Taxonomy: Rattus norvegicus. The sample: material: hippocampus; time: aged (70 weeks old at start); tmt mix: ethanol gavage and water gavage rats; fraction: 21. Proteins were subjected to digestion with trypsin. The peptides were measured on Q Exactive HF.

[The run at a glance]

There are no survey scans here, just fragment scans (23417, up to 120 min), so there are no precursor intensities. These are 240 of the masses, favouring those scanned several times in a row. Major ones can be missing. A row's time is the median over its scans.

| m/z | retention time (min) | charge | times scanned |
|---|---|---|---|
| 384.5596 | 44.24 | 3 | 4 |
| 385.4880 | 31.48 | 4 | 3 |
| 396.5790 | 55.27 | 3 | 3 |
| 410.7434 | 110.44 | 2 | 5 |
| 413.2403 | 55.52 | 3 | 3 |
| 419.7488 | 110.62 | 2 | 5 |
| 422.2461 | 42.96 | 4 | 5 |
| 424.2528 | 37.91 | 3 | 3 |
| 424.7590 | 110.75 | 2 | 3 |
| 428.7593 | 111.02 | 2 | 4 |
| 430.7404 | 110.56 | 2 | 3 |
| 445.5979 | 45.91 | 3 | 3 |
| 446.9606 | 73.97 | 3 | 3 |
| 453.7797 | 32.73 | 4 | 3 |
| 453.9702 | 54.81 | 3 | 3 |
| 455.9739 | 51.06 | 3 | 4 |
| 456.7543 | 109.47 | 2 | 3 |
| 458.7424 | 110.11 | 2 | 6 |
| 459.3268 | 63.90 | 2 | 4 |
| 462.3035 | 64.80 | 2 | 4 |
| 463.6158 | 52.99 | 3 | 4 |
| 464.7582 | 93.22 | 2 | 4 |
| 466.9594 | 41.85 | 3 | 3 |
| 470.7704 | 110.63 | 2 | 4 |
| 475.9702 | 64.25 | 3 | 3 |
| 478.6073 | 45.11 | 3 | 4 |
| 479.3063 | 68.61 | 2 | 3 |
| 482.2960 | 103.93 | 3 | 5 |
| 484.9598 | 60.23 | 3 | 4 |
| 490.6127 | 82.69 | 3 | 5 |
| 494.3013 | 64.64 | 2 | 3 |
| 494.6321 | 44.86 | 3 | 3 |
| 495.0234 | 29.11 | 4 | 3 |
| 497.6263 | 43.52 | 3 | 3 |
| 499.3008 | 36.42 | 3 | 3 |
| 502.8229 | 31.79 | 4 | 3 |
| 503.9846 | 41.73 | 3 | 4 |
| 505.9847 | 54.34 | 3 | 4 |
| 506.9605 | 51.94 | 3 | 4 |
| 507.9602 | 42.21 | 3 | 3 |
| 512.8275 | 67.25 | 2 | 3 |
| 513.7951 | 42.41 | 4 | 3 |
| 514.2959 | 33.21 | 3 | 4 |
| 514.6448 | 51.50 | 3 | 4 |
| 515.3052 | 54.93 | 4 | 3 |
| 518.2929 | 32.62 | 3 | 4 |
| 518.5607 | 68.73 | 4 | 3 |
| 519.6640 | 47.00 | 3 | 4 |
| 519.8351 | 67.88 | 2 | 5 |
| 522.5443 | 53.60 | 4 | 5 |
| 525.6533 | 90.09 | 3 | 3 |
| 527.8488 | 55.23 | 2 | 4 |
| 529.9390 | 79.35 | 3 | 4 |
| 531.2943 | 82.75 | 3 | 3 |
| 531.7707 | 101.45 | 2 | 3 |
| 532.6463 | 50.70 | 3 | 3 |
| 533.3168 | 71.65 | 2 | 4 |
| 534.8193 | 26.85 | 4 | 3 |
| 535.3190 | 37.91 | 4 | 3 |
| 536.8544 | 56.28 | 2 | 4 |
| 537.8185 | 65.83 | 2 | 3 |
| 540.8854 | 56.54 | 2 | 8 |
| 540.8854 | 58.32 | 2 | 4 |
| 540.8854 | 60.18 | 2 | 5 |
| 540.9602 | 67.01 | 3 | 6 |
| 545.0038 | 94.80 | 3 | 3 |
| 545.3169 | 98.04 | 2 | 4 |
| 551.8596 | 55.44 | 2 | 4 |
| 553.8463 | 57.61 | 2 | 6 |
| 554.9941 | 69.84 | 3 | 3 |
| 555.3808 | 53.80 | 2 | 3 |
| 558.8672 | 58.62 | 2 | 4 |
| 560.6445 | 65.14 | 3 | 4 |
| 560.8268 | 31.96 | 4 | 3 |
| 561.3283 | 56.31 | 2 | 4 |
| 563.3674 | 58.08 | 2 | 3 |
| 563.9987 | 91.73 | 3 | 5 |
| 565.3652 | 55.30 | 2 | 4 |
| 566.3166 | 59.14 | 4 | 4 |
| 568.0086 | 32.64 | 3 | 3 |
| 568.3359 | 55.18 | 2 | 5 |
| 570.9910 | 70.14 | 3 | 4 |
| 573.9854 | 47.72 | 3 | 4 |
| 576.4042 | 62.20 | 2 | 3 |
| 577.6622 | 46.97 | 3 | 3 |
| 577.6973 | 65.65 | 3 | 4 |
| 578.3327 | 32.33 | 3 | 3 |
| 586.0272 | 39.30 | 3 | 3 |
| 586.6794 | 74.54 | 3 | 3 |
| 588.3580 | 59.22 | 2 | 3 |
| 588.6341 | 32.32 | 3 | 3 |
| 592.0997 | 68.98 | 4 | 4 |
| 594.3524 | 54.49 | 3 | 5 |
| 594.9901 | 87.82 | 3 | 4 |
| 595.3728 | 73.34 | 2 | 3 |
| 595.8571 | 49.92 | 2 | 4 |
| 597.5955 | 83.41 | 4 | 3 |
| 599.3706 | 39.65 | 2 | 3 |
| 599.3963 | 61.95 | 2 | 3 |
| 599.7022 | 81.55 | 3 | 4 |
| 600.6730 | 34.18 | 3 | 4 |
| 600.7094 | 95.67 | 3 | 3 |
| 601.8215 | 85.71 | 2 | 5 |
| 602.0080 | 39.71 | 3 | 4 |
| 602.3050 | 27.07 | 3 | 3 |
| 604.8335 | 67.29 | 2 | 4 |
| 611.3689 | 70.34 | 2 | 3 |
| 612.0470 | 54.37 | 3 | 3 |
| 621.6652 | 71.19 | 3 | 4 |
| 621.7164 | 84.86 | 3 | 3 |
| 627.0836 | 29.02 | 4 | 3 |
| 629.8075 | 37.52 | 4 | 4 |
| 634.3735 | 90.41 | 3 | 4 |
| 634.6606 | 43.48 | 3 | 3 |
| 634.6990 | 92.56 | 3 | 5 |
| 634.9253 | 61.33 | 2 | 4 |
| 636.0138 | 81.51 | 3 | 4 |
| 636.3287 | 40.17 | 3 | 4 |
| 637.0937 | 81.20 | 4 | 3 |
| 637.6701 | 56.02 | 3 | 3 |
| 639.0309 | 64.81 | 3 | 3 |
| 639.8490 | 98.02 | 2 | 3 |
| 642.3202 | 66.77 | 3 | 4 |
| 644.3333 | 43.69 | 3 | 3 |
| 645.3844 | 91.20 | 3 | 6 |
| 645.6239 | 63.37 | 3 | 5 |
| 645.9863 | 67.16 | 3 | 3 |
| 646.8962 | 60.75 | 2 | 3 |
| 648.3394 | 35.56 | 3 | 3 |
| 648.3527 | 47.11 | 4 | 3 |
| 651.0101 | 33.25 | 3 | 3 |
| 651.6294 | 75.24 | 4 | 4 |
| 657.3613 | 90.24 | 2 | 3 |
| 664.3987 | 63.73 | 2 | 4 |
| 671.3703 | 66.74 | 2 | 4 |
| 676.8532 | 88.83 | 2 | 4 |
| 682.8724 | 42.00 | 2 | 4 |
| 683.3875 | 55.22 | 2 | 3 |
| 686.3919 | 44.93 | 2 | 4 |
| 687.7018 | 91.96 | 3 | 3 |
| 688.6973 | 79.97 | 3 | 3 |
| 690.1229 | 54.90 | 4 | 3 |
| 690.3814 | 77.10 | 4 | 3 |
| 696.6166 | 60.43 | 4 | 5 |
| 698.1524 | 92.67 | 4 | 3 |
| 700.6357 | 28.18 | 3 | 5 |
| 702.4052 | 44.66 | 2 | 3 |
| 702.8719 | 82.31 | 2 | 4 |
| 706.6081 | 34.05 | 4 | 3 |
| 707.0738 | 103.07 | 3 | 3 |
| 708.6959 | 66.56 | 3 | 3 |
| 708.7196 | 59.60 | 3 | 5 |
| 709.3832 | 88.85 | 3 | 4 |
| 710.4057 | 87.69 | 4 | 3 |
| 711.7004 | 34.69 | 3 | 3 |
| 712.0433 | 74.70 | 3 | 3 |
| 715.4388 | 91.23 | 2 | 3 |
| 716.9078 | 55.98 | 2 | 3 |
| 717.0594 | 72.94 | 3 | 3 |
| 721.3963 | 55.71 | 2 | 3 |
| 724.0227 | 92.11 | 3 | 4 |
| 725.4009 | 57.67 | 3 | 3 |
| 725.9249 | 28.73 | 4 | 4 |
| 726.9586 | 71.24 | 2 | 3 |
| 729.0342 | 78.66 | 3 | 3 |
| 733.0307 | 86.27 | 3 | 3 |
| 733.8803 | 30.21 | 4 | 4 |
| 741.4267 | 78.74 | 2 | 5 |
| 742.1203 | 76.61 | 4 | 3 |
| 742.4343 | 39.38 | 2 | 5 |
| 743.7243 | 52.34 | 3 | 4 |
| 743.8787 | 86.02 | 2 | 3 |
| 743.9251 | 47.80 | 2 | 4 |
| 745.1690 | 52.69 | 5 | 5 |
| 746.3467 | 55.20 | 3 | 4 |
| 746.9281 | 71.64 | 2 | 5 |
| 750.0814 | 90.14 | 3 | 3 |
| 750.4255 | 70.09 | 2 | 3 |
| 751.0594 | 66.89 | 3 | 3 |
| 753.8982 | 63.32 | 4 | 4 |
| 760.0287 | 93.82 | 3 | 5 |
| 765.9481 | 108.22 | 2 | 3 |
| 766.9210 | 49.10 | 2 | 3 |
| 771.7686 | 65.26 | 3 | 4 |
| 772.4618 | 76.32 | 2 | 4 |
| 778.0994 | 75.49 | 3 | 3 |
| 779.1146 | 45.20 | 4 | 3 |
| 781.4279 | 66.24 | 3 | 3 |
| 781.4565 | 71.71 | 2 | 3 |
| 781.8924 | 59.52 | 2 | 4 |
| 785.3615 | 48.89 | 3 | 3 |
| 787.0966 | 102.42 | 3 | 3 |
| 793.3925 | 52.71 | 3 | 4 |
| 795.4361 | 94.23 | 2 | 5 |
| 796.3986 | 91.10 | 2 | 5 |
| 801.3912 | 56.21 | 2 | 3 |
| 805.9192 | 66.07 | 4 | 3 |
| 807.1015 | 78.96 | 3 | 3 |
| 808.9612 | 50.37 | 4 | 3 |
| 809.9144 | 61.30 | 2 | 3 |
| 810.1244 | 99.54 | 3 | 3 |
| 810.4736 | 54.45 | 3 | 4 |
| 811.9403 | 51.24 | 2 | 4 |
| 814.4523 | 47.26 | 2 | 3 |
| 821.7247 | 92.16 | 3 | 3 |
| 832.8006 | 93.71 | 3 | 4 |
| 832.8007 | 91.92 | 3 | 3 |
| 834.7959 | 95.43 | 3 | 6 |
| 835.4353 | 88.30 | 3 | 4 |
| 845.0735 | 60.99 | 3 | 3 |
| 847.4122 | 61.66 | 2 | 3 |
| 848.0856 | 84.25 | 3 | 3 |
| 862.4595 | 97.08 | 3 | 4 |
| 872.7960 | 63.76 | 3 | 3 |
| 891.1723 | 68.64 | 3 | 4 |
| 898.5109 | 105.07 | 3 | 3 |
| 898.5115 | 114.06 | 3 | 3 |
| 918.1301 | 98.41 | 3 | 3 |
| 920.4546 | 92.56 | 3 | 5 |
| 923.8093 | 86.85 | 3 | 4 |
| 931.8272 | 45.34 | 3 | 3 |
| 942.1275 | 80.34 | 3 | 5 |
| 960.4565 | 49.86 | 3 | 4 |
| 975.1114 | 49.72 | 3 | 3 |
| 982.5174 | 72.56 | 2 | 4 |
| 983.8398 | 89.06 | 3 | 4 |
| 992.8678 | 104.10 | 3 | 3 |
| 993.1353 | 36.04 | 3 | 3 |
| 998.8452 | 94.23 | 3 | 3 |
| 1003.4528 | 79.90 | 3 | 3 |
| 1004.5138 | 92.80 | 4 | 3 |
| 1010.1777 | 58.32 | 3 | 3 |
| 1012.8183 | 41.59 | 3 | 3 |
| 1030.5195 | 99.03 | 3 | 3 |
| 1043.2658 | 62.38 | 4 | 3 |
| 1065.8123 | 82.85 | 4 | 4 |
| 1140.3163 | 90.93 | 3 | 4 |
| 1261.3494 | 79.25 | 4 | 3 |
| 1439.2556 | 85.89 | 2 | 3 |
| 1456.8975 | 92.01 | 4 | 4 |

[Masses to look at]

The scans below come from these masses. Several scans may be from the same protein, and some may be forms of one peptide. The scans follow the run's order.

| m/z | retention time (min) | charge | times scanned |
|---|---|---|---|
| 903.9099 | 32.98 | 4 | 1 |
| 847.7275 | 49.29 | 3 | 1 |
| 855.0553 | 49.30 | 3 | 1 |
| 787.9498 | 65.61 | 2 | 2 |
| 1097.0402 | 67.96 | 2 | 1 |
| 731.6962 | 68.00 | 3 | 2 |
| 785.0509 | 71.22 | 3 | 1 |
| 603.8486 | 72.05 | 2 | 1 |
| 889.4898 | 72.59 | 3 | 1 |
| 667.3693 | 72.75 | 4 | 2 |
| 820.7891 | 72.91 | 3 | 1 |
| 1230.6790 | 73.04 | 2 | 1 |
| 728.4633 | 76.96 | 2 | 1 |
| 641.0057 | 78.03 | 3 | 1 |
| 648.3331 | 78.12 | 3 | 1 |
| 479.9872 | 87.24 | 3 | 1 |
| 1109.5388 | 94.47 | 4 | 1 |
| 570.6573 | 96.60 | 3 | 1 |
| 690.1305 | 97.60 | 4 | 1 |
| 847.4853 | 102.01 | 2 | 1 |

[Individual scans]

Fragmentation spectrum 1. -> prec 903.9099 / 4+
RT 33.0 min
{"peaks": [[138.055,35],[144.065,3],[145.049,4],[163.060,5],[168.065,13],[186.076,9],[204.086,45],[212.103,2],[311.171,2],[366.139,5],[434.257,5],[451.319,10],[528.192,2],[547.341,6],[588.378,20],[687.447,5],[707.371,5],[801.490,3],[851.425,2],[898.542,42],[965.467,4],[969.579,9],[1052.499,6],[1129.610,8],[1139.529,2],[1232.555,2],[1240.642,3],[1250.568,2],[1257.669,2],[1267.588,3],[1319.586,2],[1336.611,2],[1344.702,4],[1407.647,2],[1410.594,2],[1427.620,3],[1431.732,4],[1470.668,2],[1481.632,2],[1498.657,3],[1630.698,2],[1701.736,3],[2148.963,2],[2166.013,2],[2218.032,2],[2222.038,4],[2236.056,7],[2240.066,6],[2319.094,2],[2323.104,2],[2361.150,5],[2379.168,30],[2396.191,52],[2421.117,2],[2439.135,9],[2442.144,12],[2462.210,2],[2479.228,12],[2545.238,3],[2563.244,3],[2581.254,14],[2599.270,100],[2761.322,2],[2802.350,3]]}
Potential peptides:
* [+304.2071]-EIC[+57.0215]SGN[+1216.4229]SSQC[+57.0215]APNVHK[+304.2071] - 90%
Source protein: ADAM metallopeptidase domain 22 (Adam22, A0A8I5Y6E8)
Matched peaks:
  138.06 HexNAc fragment
  144.07 HexNAc fragment
  168.07 HexNAc-2H2O
  186.08 HexNAc-H2O
  204.09 HexNAc
  212.10 int. PN
  311.17 int. PNV
  366.14 HexHexNAc
  434.26 b_1
  451.32 y_1
  528.19 Hex2HexNAc
  547.34 b_2
  588.38 y_2
  687.45 y_3
  707.37 b_3
  801.49 y_4
  851.43 b_5
  898.54 y_5
  965.47 b_6
  969.58 y_6
  1052.50 b_7
  1129.61 y_7
  1139.53 b_8
  1240.64 y_8-NH3
  1250.57 b_9-NH3
  1257.67 y_8
  1267.59 b_9
  1344.70 y_9
  1410.59 b_10-NH3
  1427.62 b_10
  1431.73 y_10
  1470.67 a_11
  1481.63 b_11-NH3
  1498.66 b_11
  2396.19 Y0
  2599.27 Y1
  2802.35 Y2

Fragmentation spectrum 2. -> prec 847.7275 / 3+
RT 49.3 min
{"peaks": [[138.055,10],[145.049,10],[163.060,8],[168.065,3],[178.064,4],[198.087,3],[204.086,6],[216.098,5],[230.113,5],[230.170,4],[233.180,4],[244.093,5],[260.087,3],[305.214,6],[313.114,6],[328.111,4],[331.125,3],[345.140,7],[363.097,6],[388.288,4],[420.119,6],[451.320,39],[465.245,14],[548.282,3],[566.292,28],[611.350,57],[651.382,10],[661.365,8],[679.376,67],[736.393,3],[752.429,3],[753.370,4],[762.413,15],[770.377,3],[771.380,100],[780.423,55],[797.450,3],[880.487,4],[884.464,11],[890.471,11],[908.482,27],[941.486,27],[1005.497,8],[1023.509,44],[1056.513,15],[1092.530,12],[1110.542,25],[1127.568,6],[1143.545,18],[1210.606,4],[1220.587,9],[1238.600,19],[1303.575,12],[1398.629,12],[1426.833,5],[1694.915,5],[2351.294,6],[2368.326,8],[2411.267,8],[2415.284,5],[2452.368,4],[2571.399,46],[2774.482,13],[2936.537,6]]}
Potential peptides:
* [+304.2071]-C[+57.0215]TLTQDSQC[+57.0215]SDGLC[+57.0215]C[+57.0215]K[+304.2071] - 99%
Source protein: ADAM metallopeptidase domain 22 (Adam22, A0A8I5Y6E8)
Matched peaks:
  198.09 int. SQ-H2O
  216.10 int. SQ
  230.11 int. TQ
  244.09 int. QD
  260.09 int. SDG
  305.21 cleaved tag
  313.11 int. QDS-H2O
  331.13 int. QDS
  345.14 int. TQD
  363.10 int. C[+57.0215]SD
  420.12 int. C[+57.0215]SDG
  451.32 y_1
  465.25 b_1
  548.28 b_2-H2O
  566.29 b_2
  611.35 y_2
  651.38 a_3
  661.37 b_3-H2O
  679.38 b_3
  752.43 a_4
  753.37 y_3-H2O
  762.41 b_4-H2O
  771.38 y_3
  780.42 b_4
  880.49 a_5
  884.46 y_4
  890.47 b_5-H2O
  908.48 b_5
  941.49 y_5
  1005.50 b_6-H2O
  1023.51 b_6
  1056.51 y_6
  1092.53 b_7-H2O
  1110.54 b_7
  1143.55 y_7
  1210.61 a_8
  1220.59 b_8-H2O
  1238.60 b_8
  1303.58 y_8
  1398.63 b_9

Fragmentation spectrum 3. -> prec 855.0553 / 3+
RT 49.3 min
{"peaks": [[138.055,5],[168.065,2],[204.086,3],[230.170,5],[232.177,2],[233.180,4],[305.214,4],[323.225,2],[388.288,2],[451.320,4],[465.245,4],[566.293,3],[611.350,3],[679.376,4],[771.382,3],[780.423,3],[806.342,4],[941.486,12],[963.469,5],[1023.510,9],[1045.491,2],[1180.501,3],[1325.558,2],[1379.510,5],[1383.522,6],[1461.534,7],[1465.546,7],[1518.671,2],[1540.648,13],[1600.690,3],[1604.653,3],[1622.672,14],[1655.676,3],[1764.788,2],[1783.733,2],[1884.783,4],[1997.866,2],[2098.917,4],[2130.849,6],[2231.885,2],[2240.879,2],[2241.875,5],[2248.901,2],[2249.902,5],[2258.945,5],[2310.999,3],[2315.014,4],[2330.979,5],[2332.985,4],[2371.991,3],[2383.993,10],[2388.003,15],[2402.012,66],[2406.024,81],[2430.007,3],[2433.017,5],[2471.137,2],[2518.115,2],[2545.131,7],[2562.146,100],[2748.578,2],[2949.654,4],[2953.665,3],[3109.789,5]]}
Against scan 2, the neutral mass is about 21.98 Da heavier. Recurring here: scan 2's b_2, b_3, b_4, b_6, y_1, y_2, y_3 and y_5. Moved by the same mass: scan 2's y_8 to 1325.56.
Potential peptides:
* [+304.2071]-C[+57.0215]TLTQDSQC[+57.0215]SDGLC[+57.0215]C[+57.0215]K[+304.2071] + a sodium ion in place of a proton (+21.982 Da) (site open) - 90%
Source protein: ADAM metallopeptidase domain 22 (Adam22, A0A8I5Y6E8)
Matched peaks:
  305.21 cleaved tag
  451.32 y_1
  465.25 b_1
  566.29 b_2
  611.35 y_2
  679.38 b_3
  771.38 y_3
  780.42 b_4
  941.49 y_5
  1023.51 b_6
  1325.56 y_8
  1540.65 y_10
  1604.65 b_11-H2O
  1622.67 b_11
  1655.68 y_11
  1783.73 y_12
  1884.78 y_13
  1997.87 y_14
  2098.92 y_15

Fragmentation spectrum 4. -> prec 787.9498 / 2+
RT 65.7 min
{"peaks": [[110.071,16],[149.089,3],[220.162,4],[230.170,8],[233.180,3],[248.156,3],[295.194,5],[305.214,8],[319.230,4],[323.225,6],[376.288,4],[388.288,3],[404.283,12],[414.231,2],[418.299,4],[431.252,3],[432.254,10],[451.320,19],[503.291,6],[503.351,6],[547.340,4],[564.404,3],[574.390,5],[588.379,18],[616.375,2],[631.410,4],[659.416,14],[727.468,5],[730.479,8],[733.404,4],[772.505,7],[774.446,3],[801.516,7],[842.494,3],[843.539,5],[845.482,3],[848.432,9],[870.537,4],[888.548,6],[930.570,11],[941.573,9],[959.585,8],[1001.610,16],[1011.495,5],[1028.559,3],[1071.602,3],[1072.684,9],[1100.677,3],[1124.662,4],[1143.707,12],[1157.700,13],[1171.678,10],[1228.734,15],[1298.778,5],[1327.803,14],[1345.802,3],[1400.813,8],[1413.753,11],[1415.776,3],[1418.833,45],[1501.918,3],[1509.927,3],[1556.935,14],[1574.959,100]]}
Potential peptides:
* [+304.2071]-LEADDYLK[+304.2071] - 90%
Source protein: Phosphoinositide 3-kinase regulatory subunit 4 (Pik3r4, P0C0R5)
Matched peaks:
  305.21 cleaved tag
  418.30 b_1
  451.32 y_1
  547.34 b_2
  564.40 y_2
  727.47 y_3
  733.40 b_4
  842.49 y_4
  848.43 b_5
  1011.50 b_6
  1028.56 y_6

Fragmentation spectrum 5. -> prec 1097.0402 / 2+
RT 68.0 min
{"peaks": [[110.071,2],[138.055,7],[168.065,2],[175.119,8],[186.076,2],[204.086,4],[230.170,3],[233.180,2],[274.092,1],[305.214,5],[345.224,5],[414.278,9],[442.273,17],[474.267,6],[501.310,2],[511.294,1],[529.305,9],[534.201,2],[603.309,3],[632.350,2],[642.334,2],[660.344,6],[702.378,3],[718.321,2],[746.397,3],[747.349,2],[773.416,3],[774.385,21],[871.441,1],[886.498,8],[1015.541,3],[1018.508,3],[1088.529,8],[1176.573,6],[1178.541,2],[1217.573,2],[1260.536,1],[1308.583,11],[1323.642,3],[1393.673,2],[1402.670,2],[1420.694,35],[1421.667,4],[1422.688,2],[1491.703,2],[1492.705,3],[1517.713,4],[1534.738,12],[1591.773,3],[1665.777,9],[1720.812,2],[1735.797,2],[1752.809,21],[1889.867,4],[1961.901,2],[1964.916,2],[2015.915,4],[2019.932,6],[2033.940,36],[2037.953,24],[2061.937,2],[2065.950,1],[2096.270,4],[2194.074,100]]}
Potential peptides:
* [+304.2071]-HSMNPFC[+57.0215]EIAVEEAVR - 99%
Source protein: Electron transfer flavoprotein subunit beta (Etfb, Q68FU3)
Matched peaks:
  110.07 imm(H)
  175.12 y_1
  305.21 cleaved tag
  345.22 y_3
  414.28 a_1
  442.27 b_1
  474.27 y_4
  501.31 a_2
  511.29 b_2-H2O
  529.31 b_2
  534.20 int. PFC[+57.0215]E
  603.31 y_5
  632.35 a_3
  642.33 b_3-H2O
  660.34 b_3
  702.38 y_6
  718.32 int. PFC[+57.0215]EIA
  746.40 a_4
  773.42 y_7
  774.39 b_4
  871.44 b_5
  886.50 y_8
  1015.54 y_9
  1018.51 b_6
  1088.53 parent-NH3^2
  1178.54 b_7
  1491.70 b_10
  1492.71 b_10 13C

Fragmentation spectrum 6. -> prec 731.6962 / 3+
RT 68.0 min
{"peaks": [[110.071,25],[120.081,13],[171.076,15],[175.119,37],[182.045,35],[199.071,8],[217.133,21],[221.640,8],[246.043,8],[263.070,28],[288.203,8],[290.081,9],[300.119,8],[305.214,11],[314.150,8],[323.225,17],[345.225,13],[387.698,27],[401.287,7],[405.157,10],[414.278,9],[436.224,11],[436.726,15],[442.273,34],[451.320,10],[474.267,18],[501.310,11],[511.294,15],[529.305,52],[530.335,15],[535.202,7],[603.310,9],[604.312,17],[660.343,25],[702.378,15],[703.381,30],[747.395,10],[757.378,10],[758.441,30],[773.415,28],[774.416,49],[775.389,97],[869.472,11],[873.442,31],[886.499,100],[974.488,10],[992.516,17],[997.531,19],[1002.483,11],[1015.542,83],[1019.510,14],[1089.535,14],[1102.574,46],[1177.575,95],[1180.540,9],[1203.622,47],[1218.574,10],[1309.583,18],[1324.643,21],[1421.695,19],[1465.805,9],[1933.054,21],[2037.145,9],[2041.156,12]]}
Same neutral mass as scan 5, in a different charge state and at about the same time. Recurring here: that scan's y_1, y_3, y_4, y_5, y_6, y_7, y_8 and y_9.
Potential peptides:
* [+304.2071]-HSMNPFC[+57.0215]EIAVEEAVR - 99%
Source protein: Electron transfer flavoprotein subunit beta (Etfb, Q68FU3)
Matched peaks:
  110.07 imm(H)
  120.08 imm(F)
  175.12 y_1
  221.64 b_1^2
  305.21 cleaved tag
  345.23 y_3
  387.70 b_4^2
  405.16 int. PFC[+57.0215]
  414.28 a_1
  436.22 b_5^2
  442.27 b_1
  474.27 y_4
  501.31 a_2
  511.29 b_2-H2O
  529.31 b_2
  603.31 y_5
  660.34 b_3
  702.38 y_6
  773.42 y_7
  869.47 y_8-NH3
  886.50 y_8
  997.53 y_9-H2O
  1015.54 y_9

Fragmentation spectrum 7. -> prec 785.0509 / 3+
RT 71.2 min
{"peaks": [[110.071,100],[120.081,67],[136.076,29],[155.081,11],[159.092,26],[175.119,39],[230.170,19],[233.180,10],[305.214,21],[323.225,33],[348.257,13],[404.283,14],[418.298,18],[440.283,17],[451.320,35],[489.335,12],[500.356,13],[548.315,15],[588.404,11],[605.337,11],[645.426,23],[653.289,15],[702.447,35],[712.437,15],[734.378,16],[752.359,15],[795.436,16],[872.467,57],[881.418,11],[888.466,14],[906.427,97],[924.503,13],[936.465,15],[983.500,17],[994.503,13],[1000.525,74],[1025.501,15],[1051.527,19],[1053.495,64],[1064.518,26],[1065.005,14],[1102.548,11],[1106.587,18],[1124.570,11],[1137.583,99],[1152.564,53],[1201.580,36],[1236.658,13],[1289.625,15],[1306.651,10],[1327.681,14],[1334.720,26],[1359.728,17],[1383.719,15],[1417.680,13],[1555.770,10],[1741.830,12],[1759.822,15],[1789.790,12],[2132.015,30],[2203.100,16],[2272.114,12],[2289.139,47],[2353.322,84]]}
Potential peptides:
* [+304.2071]-GWGEGDFVHQC[+57.0215]M[+15.9949]EVLLR - 99%
Source protein: RCG25289 (Epm2aip1, A6I3J2)
Matched peaks:
  110.07 imm(H)
  120.08 imm(F)
  159.09 imm(W)
  175.12 y_1
  305.21 cleaved tag
  500.36 y_4
  548.32 b_2
  605.34 b_3
  712.44 y_6-CH4SO
  734.38 b_4
  872.47 y_7-CH4SO
  906.43 b_6
  936.47 y_7
  1000.53 y_8-CH4SO
  1025.50 a_7
  1053.50 b_7
  1064.52 y_8
  1124.57 a_8
  1137.58 y_9-CH4SO
  1152.56 b_8
  1201.58 y_9
  1236.66 y_10-CH4SO
  1289.63 b_9
  1383.72 y_11-CH4SO
  1417.68 b_10
  1555.77 y_13-CH4SO
  1741.83 y_15-CH4SO
  1789.79 b_13-CH4SO

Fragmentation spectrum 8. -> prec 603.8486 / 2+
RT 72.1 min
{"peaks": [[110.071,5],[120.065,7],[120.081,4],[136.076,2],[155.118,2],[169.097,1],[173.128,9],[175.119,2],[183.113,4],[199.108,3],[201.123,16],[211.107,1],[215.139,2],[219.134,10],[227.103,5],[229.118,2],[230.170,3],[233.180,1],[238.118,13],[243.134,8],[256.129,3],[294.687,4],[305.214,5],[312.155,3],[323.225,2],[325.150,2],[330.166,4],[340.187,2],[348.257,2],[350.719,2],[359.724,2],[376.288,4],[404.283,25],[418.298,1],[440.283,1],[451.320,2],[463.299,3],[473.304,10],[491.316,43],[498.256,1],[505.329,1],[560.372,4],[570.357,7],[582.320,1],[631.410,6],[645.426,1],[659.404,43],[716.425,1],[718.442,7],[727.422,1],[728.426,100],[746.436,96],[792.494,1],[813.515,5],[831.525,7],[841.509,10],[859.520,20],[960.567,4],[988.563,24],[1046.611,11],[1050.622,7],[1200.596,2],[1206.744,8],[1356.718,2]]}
Potential peptides:
* [+304.2071]-VSPASLEVT - 99%
Source protein: Synaptotagmin-17 (Syt17, Q62807)
Matched peaks:
  120.07 y_1
  169.10 int. PA
  201.12 y_2-H2O
  211.11 int. EV-H2O
  215.14 int. LE-CO
  219.13 y_2
  229.12 int. EV
  238.12 int. SPA-H2O
  243.13 int. LE
  256.13 int. SPA
  305.21 cleaved tag
  330.17 y_3-H2O
  376.29 a_1
  404.28 b_1
  473.30 b_2-H2O
  491.32 b_2
  498.26 int. PASLE
  560.37 a_3
  570.36 b_3-H2O
  631.41 a_4
  659.40 b_4
  718.44 a_5
  728.43 b_5-H2O
  746.44 b_5
  831.53 a_6
  841.51 b_6-H2O
  859.52 b_6
  960.57 a_7
  988.56 b_7

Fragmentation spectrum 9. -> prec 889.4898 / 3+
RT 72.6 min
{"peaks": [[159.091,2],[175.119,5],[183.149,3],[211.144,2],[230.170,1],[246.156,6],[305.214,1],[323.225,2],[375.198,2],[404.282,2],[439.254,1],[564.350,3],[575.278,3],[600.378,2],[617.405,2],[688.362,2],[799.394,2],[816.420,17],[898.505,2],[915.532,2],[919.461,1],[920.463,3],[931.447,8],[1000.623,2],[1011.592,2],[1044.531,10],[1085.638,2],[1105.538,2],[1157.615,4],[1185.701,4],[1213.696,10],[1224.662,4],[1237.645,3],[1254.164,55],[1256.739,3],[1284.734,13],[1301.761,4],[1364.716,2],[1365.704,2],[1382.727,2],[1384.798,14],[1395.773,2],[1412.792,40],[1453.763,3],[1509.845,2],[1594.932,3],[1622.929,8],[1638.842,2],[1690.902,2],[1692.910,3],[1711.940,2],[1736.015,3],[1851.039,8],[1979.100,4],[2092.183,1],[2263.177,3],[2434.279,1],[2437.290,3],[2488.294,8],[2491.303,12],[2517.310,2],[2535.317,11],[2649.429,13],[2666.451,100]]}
Potential peptides:
* [+304.2071]-VGRPSNIGQAQPIIDQLAEEAR - 99%
Source protein: Poly(U)-binding-splicing factor PUF60 (Puf60, Q9WV25)
Matched peaks:
  175.12 y_1
  183.15 int. PI-CO
  211.14 int. PI
  246.16 y_2
  305.21 cleaved tag
  375.20 y_3
  404.28 b_1
  439.25 int. PIID
  575.28 y_5
  600.38 b_3-NH3
  617.41 b_3
  688.36 y_6
  799.39 y_7-NH3
  816.42 y_7
  898.51 b_6-NH3
  915.53 b_6
  931.45 y_8
  1011.59 b_7-NH3
  1044.53 y_9
  1085.64 b_8
  1157.62 y_10
  1185.70 a_9
  1213.70 b_9
  1237.65 y_11-NH3
  1256.74 a_10
  1284.73 b_10
  1364.72 y_12-H2O
  1365.70 y_12-NH3
  1382.73 y_12
  1384.80 a_11
  1395.77 b_11-NH3
  1412.79 b_11
  1453.76 y_13
  1509.85 b_12
  1594.93 a_13
  1622.93 b_13
  1638.84 y_15
  1736.02 b_14
  1851.04 b_15
  1979.10 b_16
  2092.18 b_17
  2263.18 y_21
  2666.45 parent

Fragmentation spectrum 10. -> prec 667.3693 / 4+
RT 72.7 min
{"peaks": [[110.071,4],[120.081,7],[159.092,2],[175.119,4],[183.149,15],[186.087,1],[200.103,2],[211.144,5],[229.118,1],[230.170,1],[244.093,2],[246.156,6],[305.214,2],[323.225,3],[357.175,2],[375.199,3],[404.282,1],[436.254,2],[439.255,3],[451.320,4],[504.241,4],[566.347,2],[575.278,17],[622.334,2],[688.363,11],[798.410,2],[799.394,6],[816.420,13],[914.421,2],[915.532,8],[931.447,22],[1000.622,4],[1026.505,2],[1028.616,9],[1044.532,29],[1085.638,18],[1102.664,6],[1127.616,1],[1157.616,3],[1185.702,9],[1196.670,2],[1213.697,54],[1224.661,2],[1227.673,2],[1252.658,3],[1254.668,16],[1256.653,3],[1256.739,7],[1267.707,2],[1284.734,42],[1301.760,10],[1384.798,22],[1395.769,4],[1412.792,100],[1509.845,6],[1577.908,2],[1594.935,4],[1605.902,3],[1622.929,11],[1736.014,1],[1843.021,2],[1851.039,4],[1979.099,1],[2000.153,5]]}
The same neutral mass as scan 9, at another charge and at about the same time. Recurring here: scan 9's y_2, y_3, y_5, y_6, y_7, y_8, y_9 and y_10.
Potential peptides:
* [+304.2071]-VGRPSNIGQAQPIIDQLAEEAR - 99%
Source protein: Poly(U)-binding-splicing factor PUF60 (Puf60, Q9WV25)
Matched peaks:
  175.12 y_1
  183.15 int. PI-CO
  186.09 int. GQ
  200.10 int. QA
  211.14 int. PI
  229.12 int. ID
  244.09 int. DQ
  246.16 y_2
  305.21 cleaved tag
  357.18 int. IDQ
  375.20 y_3
  404.28 b_1
  439.26 int. PIID
  504.24 y_4
  575.28 y_5
  688.36 y_6
  798.41 y_7-H2O
  799.39 y_7-NH3
  816.42 y_7
  914.42 y_8-NH3
  915.53 b_6
  931.45 y_8
  1000.62 a_7
  1028.62 b_7
  1044.53 y_9
  1085.64 b_8
  1157.62 y_10
  1185.70 a_9
  1196.67 b_9-NH3
  1213.70 b_9
  1254.67 y_11
  1256.74 a_10
  1267.71 b_10-NH3
  1284.73 b_10
  1384.80 a_11
  1395.77 b_11-NH3
  1412.79 b_11
  1509.85 b_12
  1594.94 a_13
  1605.90 b_13-NH3
  1622.93 b_13
  1736.01 b_14
  1851.04 b_15
  1979.10 b_16

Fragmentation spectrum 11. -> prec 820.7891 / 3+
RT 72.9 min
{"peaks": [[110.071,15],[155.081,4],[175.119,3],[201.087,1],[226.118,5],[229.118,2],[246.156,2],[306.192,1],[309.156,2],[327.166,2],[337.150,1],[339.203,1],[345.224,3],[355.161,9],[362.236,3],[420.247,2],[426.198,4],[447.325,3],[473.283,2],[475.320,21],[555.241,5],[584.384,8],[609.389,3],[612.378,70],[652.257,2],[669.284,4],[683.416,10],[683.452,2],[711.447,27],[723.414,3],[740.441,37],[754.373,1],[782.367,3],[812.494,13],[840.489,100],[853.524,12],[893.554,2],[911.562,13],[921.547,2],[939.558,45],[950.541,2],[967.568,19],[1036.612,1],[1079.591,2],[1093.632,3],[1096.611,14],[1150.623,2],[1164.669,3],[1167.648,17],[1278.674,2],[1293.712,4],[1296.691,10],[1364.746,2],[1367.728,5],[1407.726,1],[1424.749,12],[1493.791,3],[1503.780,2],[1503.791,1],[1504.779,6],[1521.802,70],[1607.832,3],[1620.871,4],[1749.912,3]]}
Potential peptides:
* [+304.2071]-GIHVEVPGAEAENLGPLQVAR - 99%
Source protein: Electron transfer flavoprotein subunit beta (Etfb, Q68FU3)
Matched peaks:
  110.07 imm(H)
  155.08 int. PG
  175.12 y_1
  201.09 int. AE
  226.12 int. PGA
  229.12 int. VE
  246.16 y_2
  339.20 int. PLQ
  345.22 y_3
  355.16 int. PGAE
  362.24 b_1
  426.20 int. PGAEA
  447.33 a_2
  473.28 y_4
  475.32 b_2
  555.24 int. PGAEAE
  584.38 a_3
  612.38 b_3
  683.42 y_6
  683.45 a_4
  711.45 b_4
  723.41 y_7-NH3
  740.44 y_7
  812.49 a_5
  840.49 b_5
  853.52 y_8
  911.56 a_6
  921.55 b_6-H2O
  939.56 b_6
  950.54 y_9-NH3
  967.57 y_9
  1036.61 b_7
  1079.59 y_10-NH3
  1093.63 b_8
  1096.61 y_10
  1150.62 y_11-NH3
  1164.67 b_9
  1167.65 y_11
  1278.67 y_12-H2O
  1293.71 b_10
  1296.69 y_12
  1364.75 b_11
  1367.73 y_13
  1407.73 y_14-NH3
  1424.75 y_14
  1493.79 b_12
  1503.79 y_15-H2O
  1504.78 y_15-NH3
  1521.80 y_15
  1607.83 b_13
  1620.87 y_16
  1749.91 y_17

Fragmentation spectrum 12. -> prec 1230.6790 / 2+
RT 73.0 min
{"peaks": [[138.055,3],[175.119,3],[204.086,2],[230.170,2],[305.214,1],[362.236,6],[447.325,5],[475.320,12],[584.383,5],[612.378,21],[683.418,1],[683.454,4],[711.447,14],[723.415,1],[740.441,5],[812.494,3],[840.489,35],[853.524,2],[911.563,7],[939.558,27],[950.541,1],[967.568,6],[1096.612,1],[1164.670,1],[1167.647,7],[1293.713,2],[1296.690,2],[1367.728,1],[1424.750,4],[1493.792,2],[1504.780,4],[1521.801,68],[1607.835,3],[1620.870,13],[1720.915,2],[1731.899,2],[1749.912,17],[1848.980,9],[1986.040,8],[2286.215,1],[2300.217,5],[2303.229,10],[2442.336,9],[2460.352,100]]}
The same neutral mass as scan 11, at another charge and at about the same time. Recurring here: that scan's y_10, y_11, y_12, y_13, y_14, y_15, y_16 and y_17.
Potential peptides:
* [+304.2071]-GIHVEVPGAEAENLGPLQVAR - 99%
Source protein: Electron transfer flavoprotein subunit beta (Etfb, Q68FU3)
Matched peaks:
  175.12 y_1
  305.21 cleaved tag
  362.24 b_1
  447.33 a_2
  475.32 b_2
  584.38 a_3
  612.38 b_3
  683.42 y_6
  683.45 a_4
  711.45 b_4
  723.42 y_7-NH3
  740.44 y_7
  812.49 a_5
  840.49 b_5
  853.52 y_8
  911.56 a_6
  939.56 b_6
  950.54 y_9-NH3
  967.57 y_9
  1096.61 y_10
  1164.67 b_9
  1167.65 y_11
  1293.71 b_10
  1296.69 y_12
  1367.73 y_13
  1424.75 y_14
  1493.79 b_12
  1504.78 y_15-NH3
  1521.80 y_15
  1607.84 b_13
  1620.87 y_16
  1720.92 b_14
  1731.90 y_17-H2O
  1749.91 y_17
  1848.98 y_18
  1986.04 y_19
  2460.35 parent

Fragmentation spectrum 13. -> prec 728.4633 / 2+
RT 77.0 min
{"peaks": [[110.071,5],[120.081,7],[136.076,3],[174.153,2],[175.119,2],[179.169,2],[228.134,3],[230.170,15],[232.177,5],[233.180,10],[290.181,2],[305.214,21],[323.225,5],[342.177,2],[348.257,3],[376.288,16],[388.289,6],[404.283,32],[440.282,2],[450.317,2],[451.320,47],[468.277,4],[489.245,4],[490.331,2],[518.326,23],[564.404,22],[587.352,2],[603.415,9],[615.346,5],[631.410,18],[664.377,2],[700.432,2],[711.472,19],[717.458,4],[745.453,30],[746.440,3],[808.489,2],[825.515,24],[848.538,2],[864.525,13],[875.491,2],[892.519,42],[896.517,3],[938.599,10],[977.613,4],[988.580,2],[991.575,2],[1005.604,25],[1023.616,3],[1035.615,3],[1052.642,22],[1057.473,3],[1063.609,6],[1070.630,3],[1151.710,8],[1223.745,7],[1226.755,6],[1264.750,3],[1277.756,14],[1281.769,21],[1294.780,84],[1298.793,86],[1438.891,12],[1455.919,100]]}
Potential peptides:
* [+304.2071]-VNLNFIK[+304.2071] - 99%
Source protein: Transient receptor potential cation channel subfamily V member 2 (Trpv2, Q9WUD2)
Matched peaks:
  120.08 imm(F)
  228.13 int. NL
  305.21 cleaved tag
  342.18 int. NLN
  376.29 a_1
  404.28 b_1
  451.32 y_1
  489.25 int. NLNF
  490.33 a_2
  518.33 b_2
  564.40 y_2
  603.42 a_3
  631.41 b_3
  711.47 y_3
  717.46 a_4
  745.45 b_4
  808.49 y_4-NH3
  825.52 y_4
  864.53 a_5
  875.49 b_5-NH3
  892.52 b_5
  938.60 y_5
  977.61 a_6
  988.58 b_6-NH3
  1005.60 b_6
  1035.62 y_6-NH3
  1052.64 y_6
  1455.92 parent

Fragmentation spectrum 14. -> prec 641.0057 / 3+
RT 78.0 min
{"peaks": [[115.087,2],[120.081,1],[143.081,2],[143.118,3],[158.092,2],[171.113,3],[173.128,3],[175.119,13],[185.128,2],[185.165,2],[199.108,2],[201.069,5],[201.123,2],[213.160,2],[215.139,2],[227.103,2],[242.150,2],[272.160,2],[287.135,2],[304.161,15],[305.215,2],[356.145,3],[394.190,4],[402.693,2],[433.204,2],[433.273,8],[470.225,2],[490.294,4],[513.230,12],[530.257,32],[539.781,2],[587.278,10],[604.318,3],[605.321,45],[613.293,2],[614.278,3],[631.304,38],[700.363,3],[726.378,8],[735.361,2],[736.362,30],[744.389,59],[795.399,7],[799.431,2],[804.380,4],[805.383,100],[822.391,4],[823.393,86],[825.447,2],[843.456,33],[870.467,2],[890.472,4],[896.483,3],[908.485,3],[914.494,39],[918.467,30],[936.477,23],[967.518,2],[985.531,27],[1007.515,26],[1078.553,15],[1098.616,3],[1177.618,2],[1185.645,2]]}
Potential peptides:
* [+304.2071]-QGDMSLAAVLTPEER - 99%
Source protein: RCG25289 (Epm2aip1, A6I3J2)
Matched peaks:
  115.09 int. AA-CO
  143.08 int. AA
  143.12 int. AV-CO
  158.09 y_1-NH3
  171.11 int. AV
  173.13 int. SL-CO
  175.12 y_1
  185.13 int. LA
  185.17 int. VL-CO
  199.11 int. TP
  201.12 int. SL
  213.16 int. VL
  215.14 int. LT
  227.10 int. PE
  242.15 int. AAV
  272.16 int. SLA
  287.14 y_2-NH3
  304.16 y_2
  305.22 cleaved tag
  356.15 int. PEE
  433.20 y_3
  433.27 b_1
  490.29 b_2
  513.23 y_4-NH3
  530.26 y_4
  605.32 b_3
  613.29 y_5-H2O
  614.28 y_5-NH3
  631.30 y_5
  726.38 y_6-H2O
  736.36 b_4
  744.39 y_6
  795.40 a_5
  805.38 b_5-H2O
  823.39 b_5
  825.45 y_7-H2O
  843.46 y_7
  896.48 y_8-H2O
  908.49 a_6
  914.49 y_8
  918.47 b_6-H2O
  936.48 b_6
  967.52 y_9-H2O
  985.53 y_9
  1007.52 b_7
  1078.55 b_8
  1098.62 y_10
  1177.62 b_9
  1185.65 y_11

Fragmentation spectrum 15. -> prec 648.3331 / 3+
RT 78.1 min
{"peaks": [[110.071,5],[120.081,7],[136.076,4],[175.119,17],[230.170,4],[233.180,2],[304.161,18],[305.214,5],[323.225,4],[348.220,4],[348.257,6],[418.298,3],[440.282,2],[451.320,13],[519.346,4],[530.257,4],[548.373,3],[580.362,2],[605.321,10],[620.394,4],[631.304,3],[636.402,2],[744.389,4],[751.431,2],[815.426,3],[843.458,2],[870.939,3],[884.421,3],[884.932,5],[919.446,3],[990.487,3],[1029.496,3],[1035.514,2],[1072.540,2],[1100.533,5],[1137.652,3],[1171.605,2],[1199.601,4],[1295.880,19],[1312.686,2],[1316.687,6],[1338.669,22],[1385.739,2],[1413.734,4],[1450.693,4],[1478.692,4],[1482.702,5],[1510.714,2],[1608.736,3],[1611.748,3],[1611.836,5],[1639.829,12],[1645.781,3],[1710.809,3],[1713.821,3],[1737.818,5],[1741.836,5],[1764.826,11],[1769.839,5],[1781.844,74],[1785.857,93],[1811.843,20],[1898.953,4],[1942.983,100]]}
Potential peptides:
* [+304.2071]-QGDMSLAAVLTPEER with a sodium ion in place of a proton (+21.982 Da); the site is not settled - 40%
* something else - 60%
Source protein: RCG25289 (Epm2aip1, A6I3J2), if the peptide is right
Matched peaks:
  175.12 y_1
  304.16 y_2
  305.21 cleaved tag
  530.26 y_4
  631.30 y_5
  744.39 y_6
  843.46 y_7
  1029.50 b_7
  1072.54 a_8
  1100.53 b_8
  1171.61 a_9
  1199.60 b_9
  1312.69 b_10
  1316.69 y_12
  1385.74 a_11
  1413.73 b_11
  1510.71 y_14
  1611.84 a_13
  1639.83 b_13
  1942.98 parent

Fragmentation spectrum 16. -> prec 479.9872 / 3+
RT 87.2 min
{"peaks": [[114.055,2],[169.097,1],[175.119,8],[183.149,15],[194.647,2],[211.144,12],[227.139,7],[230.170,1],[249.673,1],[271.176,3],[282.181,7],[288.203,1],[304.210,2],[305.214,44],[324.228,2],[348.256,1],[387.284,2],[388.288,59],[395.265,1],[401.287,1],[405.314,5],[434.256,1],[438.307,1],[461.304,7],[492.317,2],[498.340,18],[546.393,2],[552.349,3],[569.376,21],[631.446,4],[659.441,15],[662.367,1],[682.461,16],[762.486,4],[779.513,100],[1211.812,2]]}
Potential peptides:
* [+42.0106]-ALK[+304.2071]PLAPLLR - 99%
Source protein: Acetylserotonin O-methyltransferase-like (Asmtl, A0A8I6AKB0)
Matched peaks:
  114.06 b_1
  169.10 int. AP
  175.12 y_1
  183.15 int. PL-CO
  211.14 int. PL
  227.14 b_2
  249.67 y_4^2
  271.18 y_2-NH3
  282.18 int. PLA
  288.20 y_2
  305.21 cleaved tag
  324.23 int. PLL
  395.27 int. LAPL
  401.29 y_3
  492.32 int. PLAPL
  498.34 y_4
  546.39 int. LK[+304.2071]
  552.35 y_5-NH3
  569.38 y_5
  631.45 a_3
  659.44 b_3
  682.46 y_6
  762.49 y_7-NH3
  779.51 y_7
  1211.81 y_8

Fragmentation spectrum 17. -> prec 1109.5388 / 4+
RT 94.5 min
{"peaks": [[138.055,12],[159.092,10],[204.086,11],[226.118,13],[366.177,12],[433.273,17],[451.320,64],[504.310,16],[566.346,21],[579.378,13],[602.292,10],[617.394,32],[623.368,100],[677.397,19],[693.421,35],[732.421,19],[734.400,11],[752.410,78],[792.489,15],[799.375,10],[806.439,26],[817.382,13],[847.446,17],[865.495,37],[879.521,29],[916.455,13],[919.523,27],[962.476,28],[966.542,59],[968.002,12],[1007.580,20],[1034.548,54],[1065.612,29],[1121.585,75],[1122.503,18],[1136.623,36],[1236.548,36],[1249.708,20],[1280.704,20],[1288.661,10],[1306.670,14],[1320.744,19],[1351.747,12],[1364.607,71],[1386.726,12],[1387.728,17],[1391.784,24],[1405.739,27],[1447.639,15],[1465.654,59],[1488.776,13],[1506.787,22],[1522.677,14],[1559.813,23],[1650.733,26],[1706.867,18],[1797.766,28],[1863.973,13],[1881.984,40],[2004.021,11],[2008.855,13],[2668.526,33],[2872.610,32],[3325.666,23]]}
Potential peptides:
* [+304.2071]-QAIDDDC[+57.0215]NQTGQM[+15.9949]TAGLLDWPQGTFASQVTLEGDK[+304.2071] - 99%
Source protein: Electron transfer flavoprotein subunit beta (Etfb, Q68FU3)
Matched peaks:
  159.09 imm(W)
  226.12 int. PQ
  433.27 b_1
  451.32 y_1
  504.31 b_2
  566.35 y_2
  602.29 int. PQGTFA
  617.39 b_3
  623.37 y_3
  732.42 b_4
  734.40 y_4-H2O
  752.41 y_4
  847.45 b_5
  865.50 y_5
  962.48 b_6
  966.54 y_6
  1065.61 y_7
  1122.50 b_7
  1236.55 b_8
  1280.70 y_9
  1351.75 y_10
  1364.61 b_9
  1447.64 b_10-H2O
  1465.65 b_10
  1522.68 b_11
  1650.73 b_12
  1797.77 b_13
  1863.97 y_15-H2O
  1881.98 y_15
  2008.86 b_16-H2O

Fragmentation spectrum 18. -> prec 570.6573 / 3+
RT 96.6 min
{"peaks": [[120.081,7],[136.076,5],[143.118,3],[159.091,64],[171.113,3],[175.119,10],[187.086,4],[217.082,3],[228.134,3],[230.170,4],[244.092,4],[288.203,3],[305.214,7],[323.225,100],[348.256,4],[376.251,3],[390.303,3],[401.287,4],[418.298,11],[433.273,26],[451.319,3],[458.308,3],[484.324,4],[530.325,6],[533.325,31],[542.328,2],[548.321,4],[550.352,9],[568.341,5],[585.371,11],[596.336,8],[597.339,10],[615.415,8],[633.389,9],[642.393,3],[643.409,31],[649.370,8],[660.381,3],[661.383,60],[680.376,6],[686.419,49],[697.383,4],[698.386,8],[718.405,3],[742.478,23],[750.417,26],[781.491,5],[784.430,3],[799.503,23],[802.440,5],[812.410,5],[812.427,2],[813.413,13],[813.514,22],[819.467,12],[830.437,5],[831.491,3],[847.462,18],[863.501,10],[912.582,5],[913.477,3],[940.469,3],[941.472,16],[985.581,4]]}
Potential peptides:
* [+304.2071]-LDQWLTTM[+15.9949]LLR - 99%
Source protein: Alpha-soluble NSF attachment protein (Napa, P54921) (or a close relative)
Matched peaks:
  159.09 imm(W)
  175.12 y_1
  288.20 y_2
  305.21 cleaved tag
  390.30 a_1
  401.29 y_3
  418.30 b_1
  484.32 y_4-CH4SO
  533.33 b_2
  548.32 y_4
  585.37 y_5-CH4SO
  633.39 a_3
  649.37 y_5
  661.38 b_3
  686.42 y_6-CH4SO
  750.42 y_6
  799.50 y_7-CH4SO
  819.47 a_4
  830.44 b_4-NH3
  847.46 b_4
  863.50 y_7
  985.58 y_8-CH4SO

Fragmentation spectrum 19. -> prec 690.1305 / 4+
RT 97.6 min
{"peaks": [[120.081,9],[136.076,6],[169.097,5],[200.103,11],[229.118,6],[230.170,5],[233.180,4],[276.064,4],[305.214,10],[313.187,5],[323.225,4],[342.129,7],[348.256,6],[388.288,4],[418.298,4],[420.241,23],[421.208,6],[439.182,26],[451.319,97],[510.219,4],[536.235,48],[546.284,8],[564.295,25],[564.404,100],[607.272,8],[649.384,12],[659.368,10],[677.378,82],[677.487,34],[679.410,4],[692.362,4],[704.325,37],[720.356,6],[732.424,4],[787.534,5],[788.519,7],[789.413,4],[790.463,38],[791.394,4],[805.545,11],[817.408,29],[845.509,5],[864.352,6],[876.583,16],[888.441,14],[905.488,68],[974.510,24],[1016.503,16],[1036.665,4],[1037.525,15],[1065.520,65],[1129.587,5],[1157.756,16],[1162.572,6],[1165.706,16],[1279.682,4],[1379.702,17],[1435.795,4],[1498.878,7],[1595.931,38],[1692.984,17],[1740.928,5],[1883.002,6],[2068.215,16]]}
Potential peptides:
* [+304.2071]-N[+0.9840]GSLLDC[+57.0215]PPPEDPAIAQLLK[+304.2071] - 99%
Source protein: Phosphoinositide 3-kinase regulatory subunit 4 (Pik3r4, P0C0R5)
Matched peaks:
  169.10 int. PA
  200.10 int. AQ
  229.12 int. LD
  276.06 int. DC[+57.0215]
  305.21 cleaved tag
  313.19 int. IAQ
  342.13 int. PED
  420.24 b_1
  421.21 int. PPPE
  439.18 int. PPED
  451.32 y_1
  510.22 int. PEDPA
  536.24 int. PPPED
  546.28 b_3-H2O
  564.30 b_3
  564.40 y_2
  607.27 int. PPEDPA
  649.38 a_4
  659.37 b_4-H2O
  677.38 b_4
  677.49 y_3
  787.53 y_4-H2O
  788.52 y_4-NH3
  790.46 b_5
  805.55 y_4
  876.58 y_5
  905.49 b_6
  1037.53 a_7
  1065.52 b_7
  1157.76 y_8
  1162.57 b_8
  1498.88 y_11
  1595.93 y_12
  1692.98 y_13

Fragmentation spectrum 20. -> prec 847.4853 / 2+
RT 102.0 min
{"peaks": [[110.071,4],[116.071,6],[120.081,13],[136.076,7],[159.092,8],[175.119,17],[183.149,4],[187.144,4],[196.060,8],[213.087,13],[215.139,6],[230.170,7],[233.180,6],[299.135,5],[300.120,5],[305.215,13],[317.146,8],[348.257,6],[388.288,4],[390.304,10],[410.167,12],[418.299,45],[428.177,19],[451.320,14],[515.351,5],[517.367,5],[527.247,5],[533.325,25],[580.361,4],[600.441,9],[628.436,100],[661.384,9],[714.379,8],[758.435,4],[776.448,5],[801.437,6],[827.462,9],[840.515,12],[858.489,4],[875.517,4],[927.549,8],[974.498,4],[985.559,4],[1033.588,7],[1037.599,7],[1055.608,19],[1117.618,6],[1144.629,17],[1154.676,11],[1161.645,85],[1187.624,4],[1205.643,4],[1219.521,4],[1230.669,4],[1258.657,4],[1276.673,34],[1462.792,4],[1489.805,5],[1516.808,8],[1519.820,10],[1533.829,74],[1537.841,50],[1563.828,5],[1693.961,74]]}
Relative to scan 18, the neutral mass is about 15.99 Da lighter. Shared peaks include scan 18's b_1, b_2, b_3 and y_1.
Potential peptides:
* [+304.2071]-LDQWLTTMLLR - 90%
Source protein: Alpha-soluble NSF attachment protein (Napa, P54921) (or a close relative)
Matched peaks:
  159.09 imm(W)
  175.12 y_1
  305.22 cleaved tag
  390.30 a_1
  418.30 b_1
  533.33 b_2
  661.38 b_3
  1033.59 y_8
  1144.63 b_7-H2O
  1161.65 y_9
  1258.66 y_10-H2O
  1276.67 y_10
  1693.96 parent

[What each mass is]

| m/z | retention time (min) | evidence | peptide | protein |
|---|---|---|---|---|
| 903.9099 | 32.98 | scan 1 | [+304.2071]-EIC[+57.0215]SGN[+1216.4229]SSQC[+57.0215]APNVHK[+304.2071] | Adam22 |
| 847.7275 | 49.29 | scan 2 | [+304.2071]-C[+57.0215]TLTQDSQC[+57.0215]SDGLC[+57.0215]C[+57.0215]K[+304.2071] | Adam22 |
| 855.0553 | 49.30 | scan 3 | [+304.2071]-C[+57.0215]TLTQDSQC[+57.0215]SDGLC[+57.0215]C[+57.0215]K[+304.2071] and a sodium ion in place of a proton (+21.982 Da), position not fixed by the fragments | Adam22 |
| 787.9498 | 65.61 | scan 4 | [+304.2071]-LEADDYLK[+304.2071] | Pik3r4 |
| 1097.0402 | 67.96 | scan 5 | [+304.2071]-HSMNPFC[+57.0215]EIAVEEAVR | Etfb |
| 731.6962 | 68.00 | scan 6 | [+304.2071]-HSMNPFC[+57.0215]EIAVEEAVR | Etfb |
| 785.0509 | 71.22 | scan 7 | [+304.2071]-GWGEGDFVHQC[+57.0215]M[+15.9949]EVLLR | Epm2aip1 |
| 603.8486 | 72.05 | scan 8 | [+304.2071]-VSPASLEVT | Syt17 |
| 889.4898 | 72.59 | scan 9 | [+304.2071]-VGRPSNIGQAQPIIDQLAEEAR | Puf60 |
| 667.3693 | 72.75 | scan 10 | [+304.2071]-VGRPSNIGQAQPIIDQLAEEAR | Puf60 |
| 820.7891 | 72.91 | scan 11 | [+304.2071]-GIHVEVPGAEAENLGPLQVAR | Etfb |
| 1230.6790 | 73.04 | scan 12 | [+304.2071]-GIHVEVPGAEAENLGPLQVAR | Etfb |
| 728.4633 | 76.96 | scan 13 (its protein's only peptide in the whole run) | [+304.2071]-VNLNFIK[+304.2071] | Trpv2 (rests on one peptide) |
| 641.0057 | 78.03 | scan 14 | [+304.2071]-QGDMSLAAVLTPEER | Epm2aip1 |
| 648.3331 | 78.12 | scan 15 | [+304.2071]-QGDMSLAAVLTPEER with a sodium ion in place of a proton (+21.982 Da); the site is not settled (only a guess) | Epm2aip1, if the peptide is right |
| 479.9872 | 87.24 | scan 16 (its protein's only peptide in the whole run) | [+42.0106]-ALK[+304.2071]PLAPLLR | Asmtl (rests on one peptide) |
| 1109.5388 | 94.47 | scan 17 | [+304.2071]-QAIDDDC[+57.0215]NQTGQM[+15.9949]TAGLLDWPQGTFASQVTLEGDK[+304.2071] | Etfb |
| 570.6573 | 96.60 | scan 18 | [+304.2071]-LDQWLTTM[+15.9949]LLR | Napa (or a close relative) |
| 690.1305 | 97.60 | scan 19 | [+304.2071]-N[+0.9840]GSLLDC[+57.0215]PPPEDPAIAQLLK[+304.2071] | Pik3r4 |
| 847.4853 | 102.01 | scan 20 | [+304.2071]-LDQWLTTMLLR | Napa (or a close relative) |

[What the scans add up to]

- Scans 1, 2 and 3: 2 peptides of ADAM metallopeptidase domain 22 (Adam22, A0A8I5Y6E8). These scans cover residues 474-489 and 511-526 of its 967 residues.
- Scans 4 and 19: 2 peptides of Phosphoinositide 3-kinase regulatory subunit 4 (Pik3r4, P0C0R5). These scans cover residues 302-309 and 753-772 of its 1358 residues.
- Scans 5, 6, 11, 12 and 17: 3 peptides of Electron transfer flavoprotein subunit beta (Etfb, Q68FU3). These scans cover residues 36-51, 86-106 and 125-159 of its 255 residues.
- Scans 7 and 14: 2 peptides of RCG25289 (Epm2aip1, A6I3J2). These scans cover residues 83-97 and 115-131 of its 640 residues. Scan 15 may belong here too.